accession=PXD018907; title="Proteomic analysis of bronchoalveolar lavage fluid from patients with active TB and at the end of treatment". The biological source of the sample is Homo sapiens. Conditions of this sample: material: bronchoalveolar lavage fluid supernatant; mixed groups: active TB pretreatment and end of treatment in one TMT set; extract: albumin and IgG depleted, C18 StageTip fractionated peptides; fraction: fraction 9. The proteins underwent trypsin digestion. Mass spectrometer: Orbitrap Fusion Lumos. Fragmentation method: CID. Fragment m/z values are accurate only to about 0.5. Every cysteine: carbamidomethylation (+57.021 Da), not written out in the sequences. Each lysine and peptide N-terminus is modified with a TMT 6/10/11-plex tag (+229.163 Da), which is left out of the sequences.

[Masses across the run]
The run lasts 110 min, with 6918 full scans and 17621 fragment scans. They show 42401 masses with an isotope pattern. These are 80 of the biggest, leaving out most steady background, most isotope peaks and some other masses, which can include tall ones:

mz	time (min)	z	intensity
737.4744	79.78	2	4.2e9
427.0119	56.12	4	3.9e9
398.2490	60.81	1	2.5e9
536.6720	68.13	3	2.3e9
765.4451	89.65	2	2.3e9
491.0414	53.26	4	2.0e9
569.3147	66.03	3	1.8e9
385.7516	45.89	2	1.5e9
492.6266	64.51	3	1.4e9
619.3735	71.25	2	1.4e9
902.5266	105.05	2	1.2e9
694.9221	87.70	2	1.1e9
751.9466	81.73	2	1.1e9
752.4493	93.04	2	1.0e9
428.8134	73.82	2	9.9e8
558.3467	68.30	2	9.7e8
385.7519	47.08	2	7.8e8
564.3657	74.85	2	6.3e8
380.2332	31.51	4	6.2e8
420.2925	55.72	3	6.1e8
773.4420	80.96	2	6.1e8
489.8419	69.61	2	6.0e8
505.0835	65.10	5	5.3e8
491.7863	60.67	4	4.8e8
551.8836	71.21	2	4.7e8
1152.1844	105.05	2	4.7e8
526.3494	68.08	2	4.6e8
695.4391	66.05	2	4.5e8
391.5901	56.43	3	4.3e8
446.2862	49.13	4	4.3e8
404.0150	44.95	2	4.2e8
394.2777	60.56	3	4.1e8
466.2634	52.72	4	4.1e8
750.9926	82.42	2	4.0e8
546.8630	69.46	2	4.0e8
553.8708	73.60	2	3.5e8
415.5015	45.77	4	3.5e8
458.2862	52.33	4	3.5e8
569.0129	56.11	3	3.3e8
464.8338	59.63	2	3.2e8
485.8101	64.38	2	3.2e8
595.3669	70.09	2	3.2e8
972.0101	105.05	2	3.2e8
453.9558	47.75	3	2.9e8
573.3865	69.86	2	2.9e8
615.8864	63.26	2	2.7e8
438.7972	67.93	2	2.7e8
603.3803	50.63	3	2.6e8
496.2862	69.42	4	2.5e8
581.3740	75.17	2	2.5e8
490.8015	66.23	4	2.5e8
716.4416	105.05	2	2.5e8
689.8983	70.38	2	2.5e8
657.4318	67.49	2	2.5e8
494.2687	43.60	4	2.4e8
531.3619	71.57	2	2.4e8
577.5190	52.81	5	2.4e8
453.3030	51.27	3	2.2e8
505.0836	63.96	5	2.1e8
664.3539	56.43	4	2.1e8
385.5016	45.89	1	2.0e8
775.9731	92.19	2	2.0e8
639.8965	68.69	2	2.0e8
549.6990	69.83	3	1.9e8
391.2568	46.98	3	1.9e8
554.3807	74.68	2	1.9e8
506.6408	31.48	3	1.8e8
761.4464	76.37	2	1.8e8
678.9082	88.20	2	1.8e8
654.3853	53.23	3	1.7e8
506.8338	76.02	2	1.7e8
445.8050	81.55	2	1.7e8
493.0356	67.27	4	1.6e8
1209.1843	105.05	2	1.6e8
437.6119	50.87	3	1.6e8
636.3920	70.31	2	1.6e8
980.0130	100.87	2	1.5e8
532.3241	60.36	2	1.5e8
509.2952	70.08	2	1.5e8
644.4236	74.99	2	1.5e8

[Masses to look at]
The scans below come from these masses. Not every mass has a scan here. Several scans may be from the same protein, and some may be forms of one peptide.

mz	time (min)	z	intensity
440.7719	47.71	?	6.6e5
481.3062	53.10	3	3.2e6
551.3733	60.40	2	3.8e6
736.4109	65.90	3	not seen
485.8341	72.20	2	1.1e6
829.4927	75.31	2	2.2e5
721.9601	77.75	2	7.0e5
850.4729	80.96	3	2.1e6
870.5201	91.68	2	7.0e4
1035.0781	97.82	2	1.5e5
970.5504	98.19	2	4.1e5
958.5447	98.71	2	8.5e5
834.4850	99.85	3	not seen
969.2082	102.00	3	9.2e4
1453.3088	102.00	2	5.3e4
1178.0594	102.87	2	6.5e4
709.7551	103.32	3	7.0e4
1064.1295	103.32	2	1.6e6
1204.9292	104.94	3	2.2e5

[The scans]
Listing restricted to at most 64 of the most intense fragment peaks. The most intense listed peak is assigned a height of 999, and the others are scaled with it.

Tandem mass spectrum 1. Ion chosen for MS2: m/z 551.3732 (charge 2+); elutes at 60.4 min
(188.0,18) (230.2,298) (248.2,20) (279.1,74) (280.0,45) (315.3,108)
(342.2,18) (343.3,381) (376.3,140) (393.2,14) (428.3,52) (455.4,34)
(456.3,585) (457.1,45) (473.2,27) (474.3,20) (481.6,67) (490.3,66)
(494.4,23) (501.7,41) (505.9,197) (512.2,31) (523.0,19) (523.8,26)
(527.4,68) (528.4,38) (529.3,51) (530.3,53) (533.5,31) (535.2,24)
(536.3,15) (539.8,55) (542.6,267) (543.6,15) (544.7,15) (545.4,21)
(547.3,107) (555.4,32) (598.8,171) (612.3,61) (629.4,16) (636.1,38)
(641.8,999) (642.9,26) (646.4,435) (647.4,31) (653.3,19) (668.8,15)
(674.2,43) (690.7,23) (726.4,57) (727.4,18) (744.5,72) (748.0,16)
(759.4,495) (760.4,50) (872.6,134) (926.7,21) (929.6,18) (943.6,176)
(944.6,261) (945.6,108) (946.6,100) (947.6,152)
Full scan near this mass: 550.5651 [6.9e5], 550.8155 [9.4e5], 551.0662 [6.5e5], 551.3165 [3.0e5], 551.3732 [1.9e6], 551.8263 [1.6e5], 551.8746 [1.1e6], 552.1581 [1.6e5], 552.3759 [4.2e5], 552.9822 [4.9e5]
Assigned peaks: 376.3 -> y1+; 646.4 -> y5+; 759.4 -> y6+; 343.3 -> b1+; 456.3 -> b2+; 527.4 -> b3+; 726.4 -> b6+; 315.3 -> a1+; 428.3 -> a2+; 542.6 -> parent-H2O++; 457.1 -> b2+ isotope; 647.4 -> y5+ isotope; 727.4 -> b6+ isotope; 760.4 -> y6+ isotope
Possible identities:
1) LLAAAGK (35%)
From: Ankyrin repeat domain-containing protein 30B (ANKRD30B, Q9BXX2) (or a close relative), if the peptide is right

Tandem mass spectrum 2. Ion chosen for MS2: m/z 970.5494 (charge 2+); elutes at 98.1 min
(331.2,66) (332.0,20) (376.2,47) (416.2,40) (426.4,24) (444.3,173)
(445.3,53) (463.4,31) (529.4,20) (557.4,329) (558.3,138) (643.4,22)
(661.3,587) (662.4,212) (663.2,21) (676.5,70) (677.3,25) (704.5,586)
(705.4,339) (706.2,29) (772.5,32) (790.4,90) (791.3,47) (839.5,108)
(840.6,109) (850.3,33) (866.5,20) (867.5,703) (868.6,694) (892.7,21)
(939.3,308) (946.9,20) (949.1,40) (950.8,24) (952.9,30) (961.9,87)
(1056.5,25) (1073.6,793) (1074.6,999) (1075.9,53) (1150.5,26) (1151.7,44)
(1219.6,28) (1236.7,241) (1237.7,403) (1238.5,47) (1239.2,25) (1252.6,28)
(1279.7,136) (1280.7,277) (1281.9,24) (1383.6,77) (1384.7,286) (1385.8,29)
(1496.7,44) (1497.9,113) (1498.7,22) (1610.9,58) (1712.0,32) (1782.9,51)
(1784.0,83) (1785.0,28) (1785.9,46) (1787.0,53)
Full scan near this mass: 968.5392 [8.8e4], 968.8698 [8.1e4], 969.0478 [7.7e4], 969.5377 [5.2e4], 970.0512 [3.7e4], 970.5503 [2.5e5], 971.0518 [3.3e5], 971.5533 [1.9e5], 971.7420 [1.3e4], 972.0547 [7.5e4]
Assigned peaks: 376.2 -> y1+; 463.4 -> y2+; 661.3 -> y4+; 790.4 -> y5+; 1073.6 -> y7+; 1236.7 -> y8+; 1383.6 -> y9+; 1496.7 -> y10+; 331.2 -> b1+; 444.3 -> b2+; 557.4 -> b3+; 704.5 -> b4+; 867.5 -> b5+; 1150.5 -> b7+; 1279.7 -> b8+; 643.4 -> y4-H2O+; 772.5 -> y5-H2O+; 1056.5 -> y7-NH3+; 1219.6 -> y8-NH3+; 426.4 -> b2-H2O+; 416.2 -> a2+; 529.4 -> a3+; 676.5 -> a4+; 839.5 -> a5+; 558.3 -> b3+ isotope; 662.4 -> y4+ isotope; 705.4 -> b4+ isotope; 791.3 -> y5+ isotope
Possible identities:
1) TILFYPWEPTSK (99%)
From: Beta-mannosidase (MANBA, O00462)

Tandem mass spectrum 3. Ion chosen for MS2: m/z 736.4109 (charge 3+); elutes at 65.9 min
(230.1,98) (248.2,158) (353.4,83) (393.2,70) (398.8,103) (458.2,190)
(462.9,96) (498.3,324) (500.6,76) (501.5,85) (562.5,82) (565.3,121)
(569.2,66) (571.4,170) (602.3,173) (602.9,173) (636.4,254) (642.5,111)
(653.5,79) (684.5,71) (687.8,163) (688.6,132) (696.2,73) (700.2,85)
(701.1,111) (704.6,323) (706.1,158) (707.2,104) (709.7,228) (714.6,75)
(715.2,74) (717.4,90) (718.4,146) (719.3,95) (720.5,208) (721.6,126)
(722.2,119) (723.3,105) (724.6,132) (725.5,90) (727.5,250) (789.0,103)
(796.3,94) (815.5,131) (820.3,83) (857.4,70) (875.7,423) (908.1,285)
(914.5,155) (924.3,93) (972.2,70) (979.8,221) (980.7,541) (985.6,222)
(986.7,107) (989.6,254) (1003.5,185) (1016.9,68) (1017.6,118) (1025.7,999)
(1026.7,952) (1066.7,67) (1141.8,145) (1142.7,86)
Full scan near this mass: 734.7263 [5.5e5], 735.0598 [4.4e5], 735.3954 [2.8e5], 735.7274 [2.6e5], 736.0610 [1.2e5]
Assigned peaks: 458.2 -> y3+; 815.5 -> y4+; 914.5 -> y5+; 985.6 -> y6+; 1141.8 -> y8+; 571.4 -> y8++; 642.5 -> y10++; 857.4 -> y14++; 908.1 -> y15++; 393.2 -> b1+; 565.3 -> b3+; 636.4 -> b4+; 796.3 -> b5+; 498.3 -> b7++; 875.7 -> b13++; 1016.9 -> b15++; 1066.7 -> y7-H2O+; 602.9 -> b10-H2O++; 687.8 -> b12-H2O++; 924.3 -> b6+ or b14++; 986.7 -> y6+ isotope; 1142.7 -> y8+ isotope
Possible identities:
1) YTAACQAAGVAVKPWR (99%)
From: IgGFc-binding protein (FCGBP, Q9Y6R7)

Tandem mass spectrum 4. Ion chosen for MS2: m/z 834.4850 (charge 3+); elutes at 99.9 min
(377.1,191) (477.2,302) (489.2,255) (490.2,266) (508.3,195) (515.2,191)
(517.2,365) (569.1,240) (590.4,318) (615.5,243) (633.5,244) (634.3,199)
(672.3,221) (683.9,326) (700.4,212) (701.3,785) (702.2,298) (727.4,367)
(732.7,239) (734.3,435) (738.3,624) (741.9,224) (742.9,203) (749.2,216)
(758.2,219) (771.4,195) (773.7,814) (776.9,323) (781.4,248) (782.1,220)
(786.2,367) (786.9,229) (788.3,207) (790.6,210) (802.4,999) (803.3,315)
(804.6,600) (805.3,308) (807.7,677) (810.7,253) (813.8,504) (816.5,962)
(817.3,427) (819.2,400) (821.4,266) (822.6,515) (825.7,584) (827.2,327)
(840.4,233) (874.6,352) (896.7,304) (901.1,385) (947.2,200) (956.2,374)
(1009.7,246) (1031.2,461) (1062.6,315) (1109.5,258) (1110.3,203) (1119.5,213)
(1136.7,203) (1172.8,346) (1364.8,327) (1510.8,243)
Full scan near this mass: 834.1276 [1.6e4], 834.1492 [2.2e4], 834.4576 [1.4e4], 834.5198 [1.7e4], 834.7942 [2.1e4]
Assigned peaks: 515.2 -> y4+; 1136.7 -> y10+; 569.1 -> y10++; 901.1 -> y17++; 734.3 -> y22+++; 700.4 -> b6+; 1364.8 -> b13+; 508.3 -> b4-H2O+
Possible identities:
1) APAGSSRGPSPGLRPALPSRLAR via the M+1 peak (45%)
From: Polycystin-1 (PKD1, P98161), if the peptide is right

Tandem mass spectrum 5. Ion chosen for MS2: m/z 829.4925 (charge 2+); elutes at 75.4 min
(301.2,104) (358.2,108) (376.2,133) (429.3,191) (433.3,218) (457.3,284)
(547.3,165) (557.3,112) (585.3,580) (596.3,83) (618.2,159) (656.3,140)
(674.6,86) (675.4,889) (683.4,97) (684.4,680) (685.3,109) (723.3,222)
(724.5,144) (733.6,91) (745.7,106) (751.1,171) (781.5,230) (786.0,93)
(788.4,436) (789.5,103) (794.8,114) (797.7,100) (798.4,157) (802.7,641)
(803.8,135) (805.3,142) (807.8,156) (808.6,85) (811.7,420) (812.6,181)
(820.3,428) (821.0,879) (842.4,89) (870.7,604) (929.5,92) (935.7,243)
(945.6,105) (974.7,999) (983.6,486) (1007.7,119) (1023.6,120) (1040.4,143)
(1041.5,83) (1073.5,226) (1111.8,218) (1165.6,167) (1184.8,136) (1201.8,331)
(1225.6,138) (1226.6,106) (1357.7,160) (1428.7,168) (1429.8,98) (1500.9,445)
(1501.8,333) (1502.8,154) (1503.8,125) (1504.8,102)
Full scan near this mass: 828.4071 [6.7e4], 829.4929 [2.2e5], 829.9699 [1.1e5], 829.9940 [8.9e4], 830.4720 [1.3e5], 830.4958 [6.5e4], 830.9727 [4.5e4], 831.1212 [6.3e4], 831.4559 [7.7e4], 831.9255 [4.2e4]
Assigned peaks: 376.2 -> y1+; 433.3 -> y2+; 547.3 -> y3+; 618.2 -> y4+; 675.4 -> y5+; 788.4 -> y6+; 974.7 -> y7+; 1073.5 -> y8+; 1201.8 -> y9+; 1357.7 -> y11+; 301.2 -> b1+; 358.2 -> b2+; 457.3 -> b3+; 585.3 -> b4+; 684.4 -> b5+; 870.7 -> b6+; 983.6 -> b7+; 1040.4 -> b8+; 1111.8 -> b9+; 1225.6 -> b10+; 1023.6 -> b8-NH3+; 429.3 -> a3+; 557.3 -> a4+; 820.3 -> parent-H2O++; 685.3 -> b5+ isotope; 789.5 -> y6+ isotope; 1041.5 -> b8+ isotope; 1226.6 -> b10+ isotope
Possible identities:
1) AGVQVWLGANGK (99%)
From: IgGFc-binding protein (FCGBP, Q9Y6R7)

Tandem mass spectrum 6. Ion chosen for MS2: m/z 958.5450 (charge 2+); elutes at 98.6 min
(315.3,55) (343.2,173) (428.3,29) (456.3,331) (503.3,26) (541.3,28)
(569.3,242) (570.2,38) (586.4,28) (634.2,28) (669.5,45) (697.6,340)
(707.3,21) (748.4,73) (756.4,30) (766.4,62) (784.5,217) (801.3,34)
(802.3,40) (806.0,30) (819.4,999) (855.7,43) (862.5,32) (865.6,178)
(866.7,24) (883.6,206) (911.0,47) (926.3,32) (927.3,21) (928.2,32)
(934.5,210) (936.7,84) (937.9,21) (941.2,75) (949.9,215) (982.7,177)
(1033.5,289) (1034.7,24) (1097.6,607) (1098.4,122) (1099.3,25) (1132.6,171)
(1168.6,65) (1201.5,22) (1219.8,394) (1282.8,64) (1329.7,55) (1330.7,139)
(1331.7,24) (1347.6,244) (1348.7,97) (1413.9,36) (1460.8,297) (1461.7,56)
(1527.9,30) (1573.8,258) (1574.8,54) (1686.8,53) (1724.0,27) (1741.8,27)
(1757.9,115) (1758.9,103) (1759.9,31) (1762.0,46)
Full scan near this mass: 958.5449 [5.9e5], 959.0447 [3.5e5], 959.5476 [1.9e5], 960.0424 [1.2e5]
Assigned peaks: 503.3 -> y4+; 748.4 -> y6+; 819.4 -> y7+; 934.5 -> y8+; 1033.5 -> y9+; 1132.6 -> y10+; 1219.8 -> y11+; 1347.6 -> y12+; 1460.8 -> y13+; 1573.8 -> y14+; 343.2 -> b1+; 456.3 -> b2+; 569.3 -> b3+; 697.6 -> b4+; 784.5 -> b5+; 883.6 -> b6+; 982.7 -> b7+; 1097.6 -> b8+; 1168.6 -> b9+; 1282.8 -> b10+; 1413.9 -> b11+; 1527.9 -> b12+; 1741.8 -> b14+; 801.3 -> y7-H2O+; 802.3 -> y7-NH3+; 1201.5 -> y11-H2O+; 1329.7 -> y12-H2O+; 1330.7 -> y12-NH3+; 766.4 -> b5-H2O+; 865.6 -> b6-H2O+; 1724.0 -> b14-H2O+; 315.3 -> a1+; 428.3 -> a2+; 541.3 -> a3+; 669.5 -> a4+; 756.4 -> a5+; 855.7 -> a6+; 949.9 -> parent-H2O++; 570.2 -> b3+ isotope; 1331.7 -> y12-NH3+ isotope; 1348.7 -> y12+ isotope; 1461.7 -> y13+ isotope; 1574.8 -> y14+ isotope
Possible identities:
1) LLLQSVVDANMNTLR (99%)
From: Beta-mannosidase (MANBA, O00462)

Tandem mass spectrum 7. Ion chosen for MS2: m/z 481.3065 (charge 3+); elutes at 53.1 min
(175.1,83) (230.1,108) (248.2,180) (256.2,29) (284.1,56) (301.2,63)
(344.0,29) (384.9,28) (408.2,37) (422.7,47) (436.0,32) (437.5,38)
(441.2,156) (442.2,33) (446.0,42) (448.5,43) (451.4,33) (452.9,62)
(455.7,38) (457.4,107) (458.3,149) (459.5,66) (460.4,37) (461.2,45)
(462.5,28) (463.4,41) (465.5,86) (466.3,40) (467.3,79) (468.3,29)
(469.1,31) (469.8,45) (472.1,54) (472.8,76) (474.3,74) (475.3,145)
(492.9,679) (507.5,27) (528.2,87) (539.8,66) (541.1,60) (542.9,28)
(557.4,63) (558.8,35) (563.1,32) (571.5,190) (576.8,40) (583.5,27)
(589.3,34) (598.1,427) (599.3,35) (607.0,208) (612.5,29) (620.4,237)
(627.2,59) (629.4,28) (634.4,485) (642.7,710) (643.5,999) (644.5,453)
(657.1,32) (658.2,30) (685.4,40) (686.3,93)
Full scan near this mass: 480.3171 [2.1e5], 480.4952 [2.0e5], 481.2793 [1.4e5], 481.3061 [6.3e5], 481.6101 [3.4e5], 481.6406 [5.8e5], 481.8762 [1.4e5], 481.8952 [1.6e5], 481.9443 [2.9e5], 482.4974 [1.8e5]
Compared with scan 3, this peptide measures about 765.31 Da lighter. Shared peaks include that scan's y3+ and y8++. Shifted by that mass, divided by the ion's charge: that scan's b13++ to 492.9 (b6++ here), b15++ to 634.4 (b8++ here).
Assigned peaks: 175.1 -> y1+; 458.3 -> y3+; 571.5 -> y8++; 301.2 -> b1+; 457.4 -> b3+; 528.2 -> b4+; 492.9 -> b6++; 634.4 -> b8++; 441.2 -> y3-NH3+; 475.3 -> parent-H2O+++; 442.2 -> y3-NH3+ isotope
Possible identities:
1) AGVAVKPWR (99%)
From: IgGFc-binding protein (FCGBP, Q9Y6R7)

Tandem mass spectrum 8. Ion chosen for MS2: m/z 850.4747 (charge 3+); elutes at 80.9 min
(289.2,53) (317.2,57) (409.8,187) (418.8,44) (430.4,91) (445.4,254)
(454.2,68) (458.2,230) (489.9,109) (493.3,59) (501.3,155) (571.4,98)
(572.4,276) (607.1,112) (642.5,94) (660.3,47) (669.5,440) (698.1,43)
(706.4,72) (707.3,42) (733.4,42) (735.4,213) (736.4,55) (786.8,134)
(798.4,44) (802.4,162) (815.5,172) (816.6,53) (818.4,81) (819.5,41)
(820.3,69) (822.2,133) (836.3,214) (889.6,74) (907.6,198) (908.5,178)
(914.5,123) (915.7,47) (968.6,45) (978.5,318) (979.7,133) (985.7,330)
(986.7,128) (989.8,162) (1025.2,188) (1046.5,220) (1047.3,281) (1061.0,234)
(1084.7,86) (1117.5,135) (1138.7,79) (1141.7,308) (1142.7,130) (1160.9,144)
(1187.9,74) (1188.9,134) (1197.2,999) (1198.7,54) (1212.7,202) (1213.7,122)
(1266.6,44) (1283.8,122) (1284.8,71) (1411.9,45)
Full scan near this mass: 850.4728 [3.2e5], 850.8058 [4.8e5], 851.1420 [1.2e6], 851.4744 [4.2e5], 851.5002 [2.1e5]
Against scan 3, this peptide measures about 342.19 Da heavier. Recurring here: that scan's y3+, y4+, y5+, y6+, y8+, y8++ and y10++. Moved by the same mass, divided by the ion's charge: scan 3's b1+ to 735.4 (b5+ here), b3+ to 907.6 (b7+ here), b4+ to 978.5 (b8+ here), b5+ to 1138.7 (b9+ here), b7++ to 669.5 (b11++ here).
Assigned peaks: 458.2 -> y3+; 815.5 -> y4+; 914.5 -> y5+; 985.7 -> y6+; 493.3 -> y6++; 1084.7 -> y7+; 1141.7 -> y8+; 571.4 -> y8++; 1212.7 -> y9+; 607.1 -> y9++; 1283.8 -> y10+; 642.5 -> y10++; 1411.9 -> y11+; 706.4 -> y11++; 786.8 -> y12++; 822.2 -> y13++; 989.8 -> y16++; 1025.2 -> y17++; 1061.0 -> y18++; 1117.5 -> y19++; 317.2 -> b1+; 430.4 -> b2+; 501.3 -> b3+; 572.4 -> b4+; 735.4 -> b5+; 907.6 -> b7+; 454.2 -> b7++; 978.5 -> b8+; 489.9 -> b8++; 1138.7 -> b9+; 1266.6 -> b10+; 669.5 -> b11++; 733.4 -> b13++; 1046.5 -> b17++; 798.4 -> y4-NH3+; 968.6 -> y6-NH3+; 889.6 -> b7-H2O+; 289.2 -> a1+; 818.4 -> b15++ or b6-H2O+; 736.4 -> b5+ isotope; 816.6 -> y4+ isotope; 915.7 -> y5+ isotope; 979.7 -> b8+ isotope; 986.7 -> y6+ isotope; 1142.7 -> y8+ isotope; 1213.7 -> y9+ isotope; 1284.8 -> y10+ isotope
Possible identities:
1) SLAAYTAACQAAGVAVKPWR (99%)
From: IgGFc-binding protein (FCGBP, Q9Y6R7)

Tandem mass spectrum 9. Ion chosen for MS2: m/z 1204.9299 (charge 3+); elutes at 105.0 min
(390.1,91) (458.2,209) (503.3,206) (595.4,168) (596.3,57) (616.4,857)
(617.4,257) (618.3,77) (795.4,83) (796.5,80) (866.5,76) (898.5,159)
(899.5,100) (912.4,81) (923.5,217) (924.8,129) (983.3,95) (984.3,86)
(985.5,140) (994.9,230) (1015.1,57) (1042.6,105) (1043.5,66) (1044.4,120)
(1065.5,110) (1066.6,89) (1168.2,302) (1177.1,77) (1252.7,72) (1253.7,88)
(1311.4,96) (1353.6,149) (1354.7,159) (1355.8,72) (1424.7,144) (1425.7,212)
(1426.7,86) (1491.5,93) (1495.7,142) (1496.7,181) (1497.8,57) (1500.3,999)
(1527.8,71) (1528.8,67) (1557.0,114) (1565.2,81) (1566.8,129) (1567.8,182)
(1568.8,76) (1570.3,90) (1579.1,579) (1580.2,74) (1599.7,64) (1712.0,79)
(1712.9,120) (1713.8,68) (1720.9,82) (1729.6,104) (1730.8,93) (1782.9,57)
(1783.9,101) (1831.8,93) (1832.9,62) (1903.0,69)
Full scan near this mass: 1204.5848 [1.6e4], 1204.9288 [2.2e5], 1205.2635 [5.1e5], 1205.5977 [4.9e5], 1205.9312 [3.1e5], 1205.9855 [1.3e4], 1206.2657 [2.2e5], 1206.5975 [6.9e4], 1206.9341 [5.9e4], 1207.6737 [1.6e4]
Assigned peaks: 458.2 -> y3+; 595.4 -> y4+; 795.4 -> y6+; 866.5 -> y7+; 923.5 -> y8+; 1065.5 -> y10+; 1353.6 -> y12+; 1424.7 -> y13+; 1495.7 -> y14+; 1566.8 -> y15+; 390.1 -> b1+; 503.3 -> b2+; 616.4 -> b3+; 898.5 -> b6+; 985.5 -> b7+; 1042.6 -> b8+; 1252.7 -> b10+; 1527.8 -> b12+; 1712.0 -> b14+; 1782.9 -> b15+; 1015.1 -> b17-H2O++; 596.3 -> y4+ isotope; 617.4 -> b3+ isotope; 899.5 -> b6+ isotope; 1066.6 -> y10+ isotope; 1528.8 -> b12+ isotope
Possible identities:
1) CLLPGQSGPLCDALATYAAACQAAGATVHPWR (99%)
From: IgGFc-binding protein (FCGBP, Q9Y6R7)

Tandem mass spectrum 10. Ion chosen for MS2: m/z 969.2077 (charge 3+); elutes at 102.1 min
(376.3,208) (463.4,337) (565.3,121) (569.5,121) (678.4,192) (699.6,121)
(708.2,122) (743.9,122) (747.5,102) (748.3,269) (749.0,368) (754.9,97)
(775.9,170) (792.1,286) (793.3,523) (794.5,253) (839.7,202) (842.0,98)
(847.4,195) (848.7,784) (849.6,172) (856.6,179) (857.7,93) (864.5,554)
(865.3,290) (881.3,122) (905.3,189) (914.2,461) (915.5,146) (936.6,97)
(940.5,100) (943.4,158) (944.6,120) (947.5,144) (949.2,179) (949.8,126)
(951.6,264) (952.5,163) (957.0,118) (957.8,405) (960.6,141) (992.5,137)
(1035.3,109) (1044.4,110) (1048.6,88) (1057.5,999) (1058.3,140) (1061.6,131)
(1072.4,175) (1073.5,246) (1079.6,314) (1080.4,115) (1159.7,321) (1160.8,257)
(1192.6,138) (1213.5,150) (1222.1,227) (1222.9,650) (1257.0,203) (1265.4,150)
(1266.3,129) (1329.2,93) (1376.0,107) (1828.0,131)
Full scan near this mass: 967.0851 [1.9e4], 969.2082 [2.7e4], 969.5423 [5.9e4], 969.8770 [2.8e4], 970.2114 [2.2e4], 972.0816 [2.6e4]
Assigned peaks: 376.3 -> y1+; 463.4 -> y2+; 678.4 -> y4+; 793.3 -> y5+; 864.5 -> y6+; 992.5 -> y7+; 1079.6 -> y8+; 1192.6 -> y9+; 569.5 -> b3+; 856.6 -> b6+; 1159.7 -> b9+; 708.2 -> b12++; 914.2 -> b16++; 957.8 -> b17++; 1057.5 -> b19++; 1222.1 -> b22++; 847.4 -> y6-NH3+; 1061.6 -> y8-H2O+; 792.1 -> b14-H2O++; 848.7 -> b15-H2O++; 794.5 -> y5+ isotope; 865.3 -> y6+ isotope; 1080.4 -> y8+ isotope; 1160.8 -> b9+ isotope
Possible identities:
1) LLISSLSESPASVSILSQADNTSK (99%)
From: IgGFc-binding protein (FCGBP, Q9Y6R7)

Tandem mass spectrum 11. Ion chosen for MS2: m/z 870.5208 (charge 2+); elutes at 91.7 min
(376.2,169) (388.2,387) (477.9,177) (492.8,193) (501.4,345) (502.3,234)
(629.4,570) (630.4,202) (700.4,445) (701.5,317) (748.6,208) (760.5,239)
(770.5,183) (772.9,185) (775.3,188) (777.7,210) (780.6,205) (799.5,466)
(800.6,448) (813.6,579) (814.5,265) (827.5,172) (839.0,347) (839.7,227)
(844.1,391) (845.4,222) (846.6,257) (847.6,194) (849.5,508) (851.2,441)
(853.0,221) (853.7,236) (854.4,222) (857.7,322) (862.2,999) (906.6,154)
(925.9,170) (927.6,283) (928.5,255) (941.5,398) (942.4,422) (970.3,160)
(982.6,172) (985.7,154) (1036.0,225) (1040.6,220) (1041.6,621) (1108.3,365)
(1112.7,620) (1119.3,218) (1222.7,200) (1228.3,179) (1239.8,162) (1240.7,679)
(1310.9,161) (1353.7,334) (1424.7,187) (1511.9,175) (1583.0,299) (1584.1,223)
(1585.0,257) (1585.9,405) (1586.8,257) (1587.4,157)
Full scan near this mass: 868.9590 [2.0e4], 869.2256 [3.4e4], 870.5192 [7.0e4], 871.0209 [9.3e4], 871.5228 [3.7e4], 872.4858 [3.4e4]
Assigned peaks: 813.6 -> y8+; 941.5 -> y9+; 1040.6 -> y10+; 1239.8 -> y12+; 388.2 -> b2+; 501.4 -> b3+; 629.4 -> b4+; 700.4 -> b5+; 799.5 -> b6+; 927.6 -> b7+; 1222.7 -> y12-NH3+; 630.4 -> b4+ isotope; 814.5 -> y8+ isotope
Possible identities:
1) SALQAVQGLLVAQGR (75%)
From: Angiotensinogen (AGT, P01019), if the peptide is right

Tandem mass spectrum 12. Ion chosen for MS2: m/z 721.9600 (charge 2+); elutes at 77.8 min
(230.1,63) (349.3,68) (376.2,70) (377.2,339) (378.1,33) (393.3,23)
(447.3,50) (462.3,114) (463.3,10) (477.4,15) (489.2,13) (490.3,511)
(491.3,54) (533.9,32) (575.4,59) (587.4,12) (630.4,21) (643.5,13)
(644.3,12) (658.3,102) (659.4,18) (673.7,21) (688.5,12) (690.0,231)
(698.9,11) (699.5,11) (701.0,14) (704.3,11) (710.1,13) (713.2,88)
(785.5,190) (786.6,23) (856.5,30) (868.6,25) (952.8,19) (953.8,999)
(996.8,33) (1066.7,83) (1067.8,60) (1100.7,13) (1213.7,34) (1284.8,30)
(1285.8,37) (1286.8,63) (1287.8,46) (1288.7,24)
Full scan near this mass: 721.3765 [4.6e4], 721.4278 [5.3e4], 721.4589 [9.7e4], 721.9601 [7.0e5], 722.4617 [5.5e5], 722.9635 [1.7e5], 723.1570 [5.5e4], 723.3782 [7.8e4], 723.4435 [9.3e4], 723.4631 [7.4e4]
Assigned peaks: 376.2 -> y1+; 447.3 -> y2+; 575.4 -> y3+; 785.5 -> y5+; 393.3 -> y5++; 856.5 -> y6+; 953.8 -> y7+; 1066.7 -> y8+; 533.9 -> y8++; 377.2 -> b1+; 490.3 -> b2+; 587.4 -> b3+; 658.3 -> b4+; 868.6 -> b6+; 996.8 -> b7+; 349.3 -> a1+; 462.3 -> a2+; 630.4 -> a4+; 713.2 -> parent-H2O++; 378.1 -> b1+ isotope; 491.3 -> b2+ isotope; 659.4 -> b4+ isotope; 786.6 -> y5+ isotope
Possible identities:
1) FIPAPIQAK (99%)
From: Angiotensinogen (AGT, P01019)

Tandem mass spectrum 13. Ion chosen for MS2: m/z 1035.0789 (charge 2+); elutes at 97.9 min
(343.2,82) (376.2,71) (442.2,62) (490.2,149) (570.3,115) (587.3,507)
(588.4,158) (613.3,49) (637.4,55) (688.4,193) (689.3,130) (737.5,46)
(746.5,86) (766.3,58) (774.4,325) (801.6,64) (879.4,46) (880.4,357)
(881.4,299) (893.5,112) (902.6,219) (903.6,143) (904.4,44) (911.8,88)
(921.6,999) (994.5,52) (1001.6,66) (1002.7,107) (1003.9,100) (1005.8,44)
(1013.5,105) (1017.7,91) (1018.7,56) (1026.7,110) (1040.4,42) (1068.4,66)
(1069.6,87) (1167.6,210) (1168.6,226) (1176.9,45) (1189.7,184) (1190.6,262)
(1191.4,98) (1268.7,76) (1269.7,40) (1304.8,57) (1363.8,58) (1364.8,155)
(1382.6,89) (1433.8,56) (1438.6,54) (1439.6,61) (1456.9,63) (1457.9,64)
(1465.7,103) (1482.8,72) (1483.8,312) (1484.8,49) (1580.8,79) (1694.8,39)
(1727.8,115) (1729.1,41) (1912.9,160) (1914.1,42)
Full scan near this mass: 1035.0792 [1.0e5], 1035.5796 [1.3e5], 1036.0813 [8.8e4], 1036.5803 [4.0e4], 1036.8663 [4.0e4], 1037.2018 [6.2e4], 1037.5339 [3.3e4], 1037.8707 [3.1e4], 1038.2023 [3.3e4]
Assigned peaks: 376.2 -> y1+; 587.3 -> y3+; 688.4 -> y4+; 801.6 -> y5+; 902.6 -> y6+; 1001.6 -> y7+; 1189.7 -> y9+; 1304.8 -> y10+; 343.2 -> b1+; 637.4 -> b3+; 880.4 -> b5+; 1068.4 -> b7+; 1167.6 -> b8+; 1268.7 -> b9+; 1482.8 -> b11+; 570.3 -> y3-NH3+; 1363.8 -> b10-H2O+; 1364.8 -> b10-NH3+; 1465.7 -> b11-NH3+; 737.5 -> a4+; 490.2 -> y2+ or b2+; 588.4 -> y3+ isotope; 903.6 -> y6+ isotope; 1269.7 -> b9+ isotope
Possible identities:
1) IFFQDGMVTLTPNK (99%)
From: IgGFc-binding protein (FCGBP, Q9Y6R7)

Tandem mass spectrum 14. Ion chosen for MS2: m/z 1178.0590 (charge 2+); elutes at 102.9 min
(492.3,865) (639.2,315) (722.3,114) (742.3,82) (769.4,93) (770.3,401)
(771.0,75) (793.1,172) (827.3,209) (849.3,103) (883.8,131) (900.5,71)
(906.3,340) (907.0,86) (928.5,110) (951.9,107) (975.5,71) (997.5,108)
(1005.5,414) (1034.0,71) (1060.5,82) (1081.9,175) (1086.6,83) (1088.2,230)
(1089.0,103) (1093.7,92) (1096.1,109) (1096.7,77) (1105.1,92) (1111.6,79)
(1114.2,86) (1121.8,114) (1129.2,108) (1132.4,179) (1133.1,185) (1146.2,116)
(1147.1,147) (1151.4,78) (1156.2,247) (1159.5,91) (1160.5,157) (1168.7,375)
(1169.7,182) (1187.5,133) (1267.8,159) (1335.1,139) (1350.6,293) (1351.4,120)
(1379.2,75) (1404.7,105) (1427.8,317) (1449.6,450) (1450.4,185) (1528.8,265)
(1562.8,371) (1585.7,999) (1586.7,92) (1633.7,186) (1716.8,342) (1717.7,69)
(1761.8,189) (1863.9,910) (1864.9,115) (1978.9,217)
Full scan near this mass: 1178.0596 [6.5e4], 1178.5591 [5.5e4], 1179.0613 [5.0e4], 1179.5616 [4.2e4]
Assigned peaks: 722.3 -> y6+; 793.1 -> y7+; 906.3 -> y8+; 1005.5 -> y9+; 1168.7 -> y10+; 1267.8 -> y11+; 1427.8 -> y12+; 1528.8 -> y13+; 1585.7 -> y14+; 1716.8 -> y15+; 1863.9 -> y16+; 1978.9 -> y17+; 492.3 -> b2+; 639.2 -> b3+; 770.3 -> b4+; 827.3 -> b5+; 928.5 -> b6+; 1088.2 -> b7+; 1187.5 -> b8+; 1350.6 -> b9+; 1449.6 -> b10+; 1562.8 -> b11+; 1633.7 -> b12+; 1761.8 -> b13+; 1151.4 -> y10-NH3+; 742.3 -> a4+; 900.5 -> a6+; 1060.5 -> a7+; 1159.5 -> a8+; 1089.0 -> b7+ isotope; 1169.7 -> y10+ isotope; 1450.4 -> b10+ isotope; 1586.7 -> y14+ isotope; 1717.7 -> y15+ isotope; 1864.9 -> y16+ isotope
Possible identities:
1) FDFMGTCVYVLAQTCGTR (99%)
From: IgGFc-binding protein (FCGBP, Q9Y6R7)

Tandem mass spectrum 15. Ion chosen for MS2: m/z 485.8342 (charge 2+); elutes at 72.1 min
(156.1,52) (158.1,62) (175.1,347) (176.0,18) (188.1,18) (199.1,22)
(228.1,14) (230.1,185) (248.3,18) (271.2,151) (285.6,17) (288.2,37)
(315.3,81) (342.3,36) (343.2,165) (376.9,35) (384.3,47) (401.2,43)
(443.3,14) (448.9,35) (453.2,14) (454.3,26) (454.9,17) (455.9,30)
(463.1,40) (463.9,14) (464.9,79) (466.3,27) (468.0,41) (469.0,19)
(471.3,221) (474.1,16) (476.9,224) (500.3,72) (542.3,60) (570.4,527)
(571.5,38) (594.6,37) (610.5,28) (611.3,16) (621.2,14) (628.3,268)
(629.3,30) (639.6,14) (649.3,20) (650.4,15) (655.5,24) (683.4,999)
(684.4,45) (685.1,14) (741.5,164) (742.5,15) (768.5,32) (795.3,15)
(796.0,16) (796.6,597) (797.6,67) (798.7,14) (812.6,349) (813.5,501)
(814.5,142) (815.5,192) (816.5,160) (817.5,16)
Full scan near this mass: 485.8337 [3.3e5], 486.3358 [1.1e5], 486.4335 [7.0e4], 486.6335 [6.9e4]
Assigned peaks: 175.1 -> y1+; 288.2 -> y2+; 401.2 -> y3+; 500.3 -> y4+; 628.3 -> y6+; 343.2 -> b1+; 471.3 -> b3+; 570.4 -> b4+; 683.4 -> b5+; 796.6 -> b6+; 158.1 -> y1-NH3+; 271.2 -> y2-NH3+; 384.3 -> y3-NH3+; 454.3 -> b3-NH3+; 315.3 -> a1+; 655.5 -> a5+; 768.5 -> a6+; 476.9 -> parent-H2O++; 629.3 -> y6+ isotope; 684.4 -> b5+ isotope; 797.6 -> b6+ isotope
Possible identities:
1) LGAVILR (99%)
From: Polycystin-1 (PKD1, P98161)

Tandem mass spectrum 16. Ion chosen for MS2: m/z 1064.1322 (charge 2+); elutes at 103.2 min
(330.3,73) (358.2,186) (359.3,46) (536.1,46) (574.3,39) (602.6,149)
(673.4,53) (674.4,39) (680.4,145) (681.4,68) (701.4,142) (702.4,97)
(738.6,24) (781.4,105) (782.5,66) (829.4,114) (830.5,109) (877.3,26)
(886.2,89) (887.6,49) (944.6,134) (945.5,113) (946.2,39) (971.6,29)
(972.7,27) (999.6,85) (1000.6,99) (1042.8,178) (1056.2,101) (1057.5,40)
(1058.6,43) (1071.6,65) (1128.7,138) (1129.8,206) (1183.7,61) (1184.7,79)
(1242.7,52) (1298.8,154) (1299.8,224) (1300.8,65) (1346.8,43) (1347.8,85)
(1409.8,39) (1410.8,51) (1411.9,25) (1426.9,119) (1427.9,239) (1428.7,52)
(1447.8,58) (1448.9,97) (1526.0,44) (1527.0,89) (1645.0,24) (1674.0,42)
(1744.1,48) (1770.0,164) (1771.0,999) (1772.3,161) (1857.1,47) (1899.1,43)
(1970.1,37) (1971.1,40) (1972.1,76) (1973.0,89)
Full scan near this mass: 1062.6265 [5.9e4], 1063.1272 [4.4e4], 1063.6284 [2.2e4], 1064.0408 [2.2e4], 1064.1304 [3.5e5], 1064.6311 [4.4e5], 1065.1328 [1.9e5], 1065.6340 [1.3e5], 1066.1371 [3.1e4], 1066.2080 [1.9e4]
Assigned peaks: 680.4 -> y6+; 781.4 -> y7+; 944.6 -> y8+; 1057.5 -> y9+; 1128.7 -> y10+; 1298.8 -> y12+; 1426.9 -> y13+; 1526.0 -> y14+; 1770.0 -> y16+; 358.2 -> b1+; 701.4 -> b4+; 829.4 -> b5+; 999.6 -> b7+; 1183.7 -> b9+; 1346.8 -> b10+; 1447.8 -> b11+; 1409.8 -> y13-NH3+; 1527.0 -> b12-H2O+; 330.3 -> a1+; 574.3 -> a3+; 673.4 -> a4+; 971.6 -> a7+; 359.3 -> b1+ isotope; 681.4 -> y6+ isotope; 782.5 -> y7+ isotope
Possible identities:
1) QPFVQGLALYTPVVLPR (99%)
From: Angiotensinogen (AGT, P01019)

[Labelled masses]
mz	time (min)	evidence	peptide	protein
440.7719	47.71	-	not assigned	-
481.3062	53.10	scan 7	AGVAVKPWR	FCGBP
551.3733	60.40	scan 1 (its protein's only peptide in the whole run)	LLAAAGK (only a guess)	ANKRD30B (or a close relative), if the peptide is right (rests on one peptide)
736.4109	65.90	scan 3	YTAACQAAGVAVKPWR	FCGBP
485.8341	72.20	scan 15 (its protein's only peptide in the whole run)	LGAVILR	PKD1 (rests on one peptide)
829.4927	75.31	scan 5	AGVQVWLGANGK	FCGBP
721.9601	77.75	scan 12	FIPAPIQAK	AGT
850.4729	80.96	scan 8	SLAAYTAACQAAGVAVKPWR	FCGBP
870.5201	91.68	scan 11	SALQAVQGLLVAQGR (uncertain)	AGT, if the peptide is right
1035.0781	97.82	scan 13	IFFQDGMVTLTPNK	FCGBP
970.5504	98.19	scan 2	TILFYPWEPTSK	MANBA
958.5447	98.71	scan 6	LLLQSVVDANMNTLR	MANBA
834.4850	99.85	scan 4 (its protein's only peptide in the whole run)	APAGSSRGPSPGLRPALPSRLAR via the M+1 peak (only a guess)	PKD1, if the peptide is right (rests on one peptide)
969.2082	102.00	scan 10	LLISSLSESPASVSILSQADNTSK	FCGBP
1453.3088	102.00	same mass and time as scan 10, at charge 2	LLISSLSESPASVSILSQADNTSK	FCGBP
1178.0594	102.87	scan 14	FDFMGTCVYVLAQTCGTR	FCGBP
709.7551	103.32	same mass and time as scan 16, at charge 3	QPFVQGLALYTPVVLPR	AGT
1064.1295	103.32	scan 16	QPFVQGLALYTPVVLPR	AGT
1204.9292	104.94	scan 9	CLLPGQSGPLCDALATYAAACQAAGATVHPWR	FCGBP

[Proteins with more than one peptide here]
- Scans 2 and 6: 2 peptides of Beta-mannosidase (MANBA, O00462). These scans cover residues 374-388 and 852-863 of its 879 residues.
- Scans 3, 5, 7, 8, 9, 10, 13 and 14: 8 peptides of IgGFc-binding protein (FCGBP, Q9Y6R7). These scans cover residues 55-78, 1096-1127, 1268-1285, 5093-5112, 5296-5309 and 5344-5355 of its 5405 residues.
- Scans 12 and 16: 2 peptides of Angiotensinogen (AGT, P01019). These scans cover residues 58-66 and 212-228 of its 476 residues. Scan 11 may belong here too.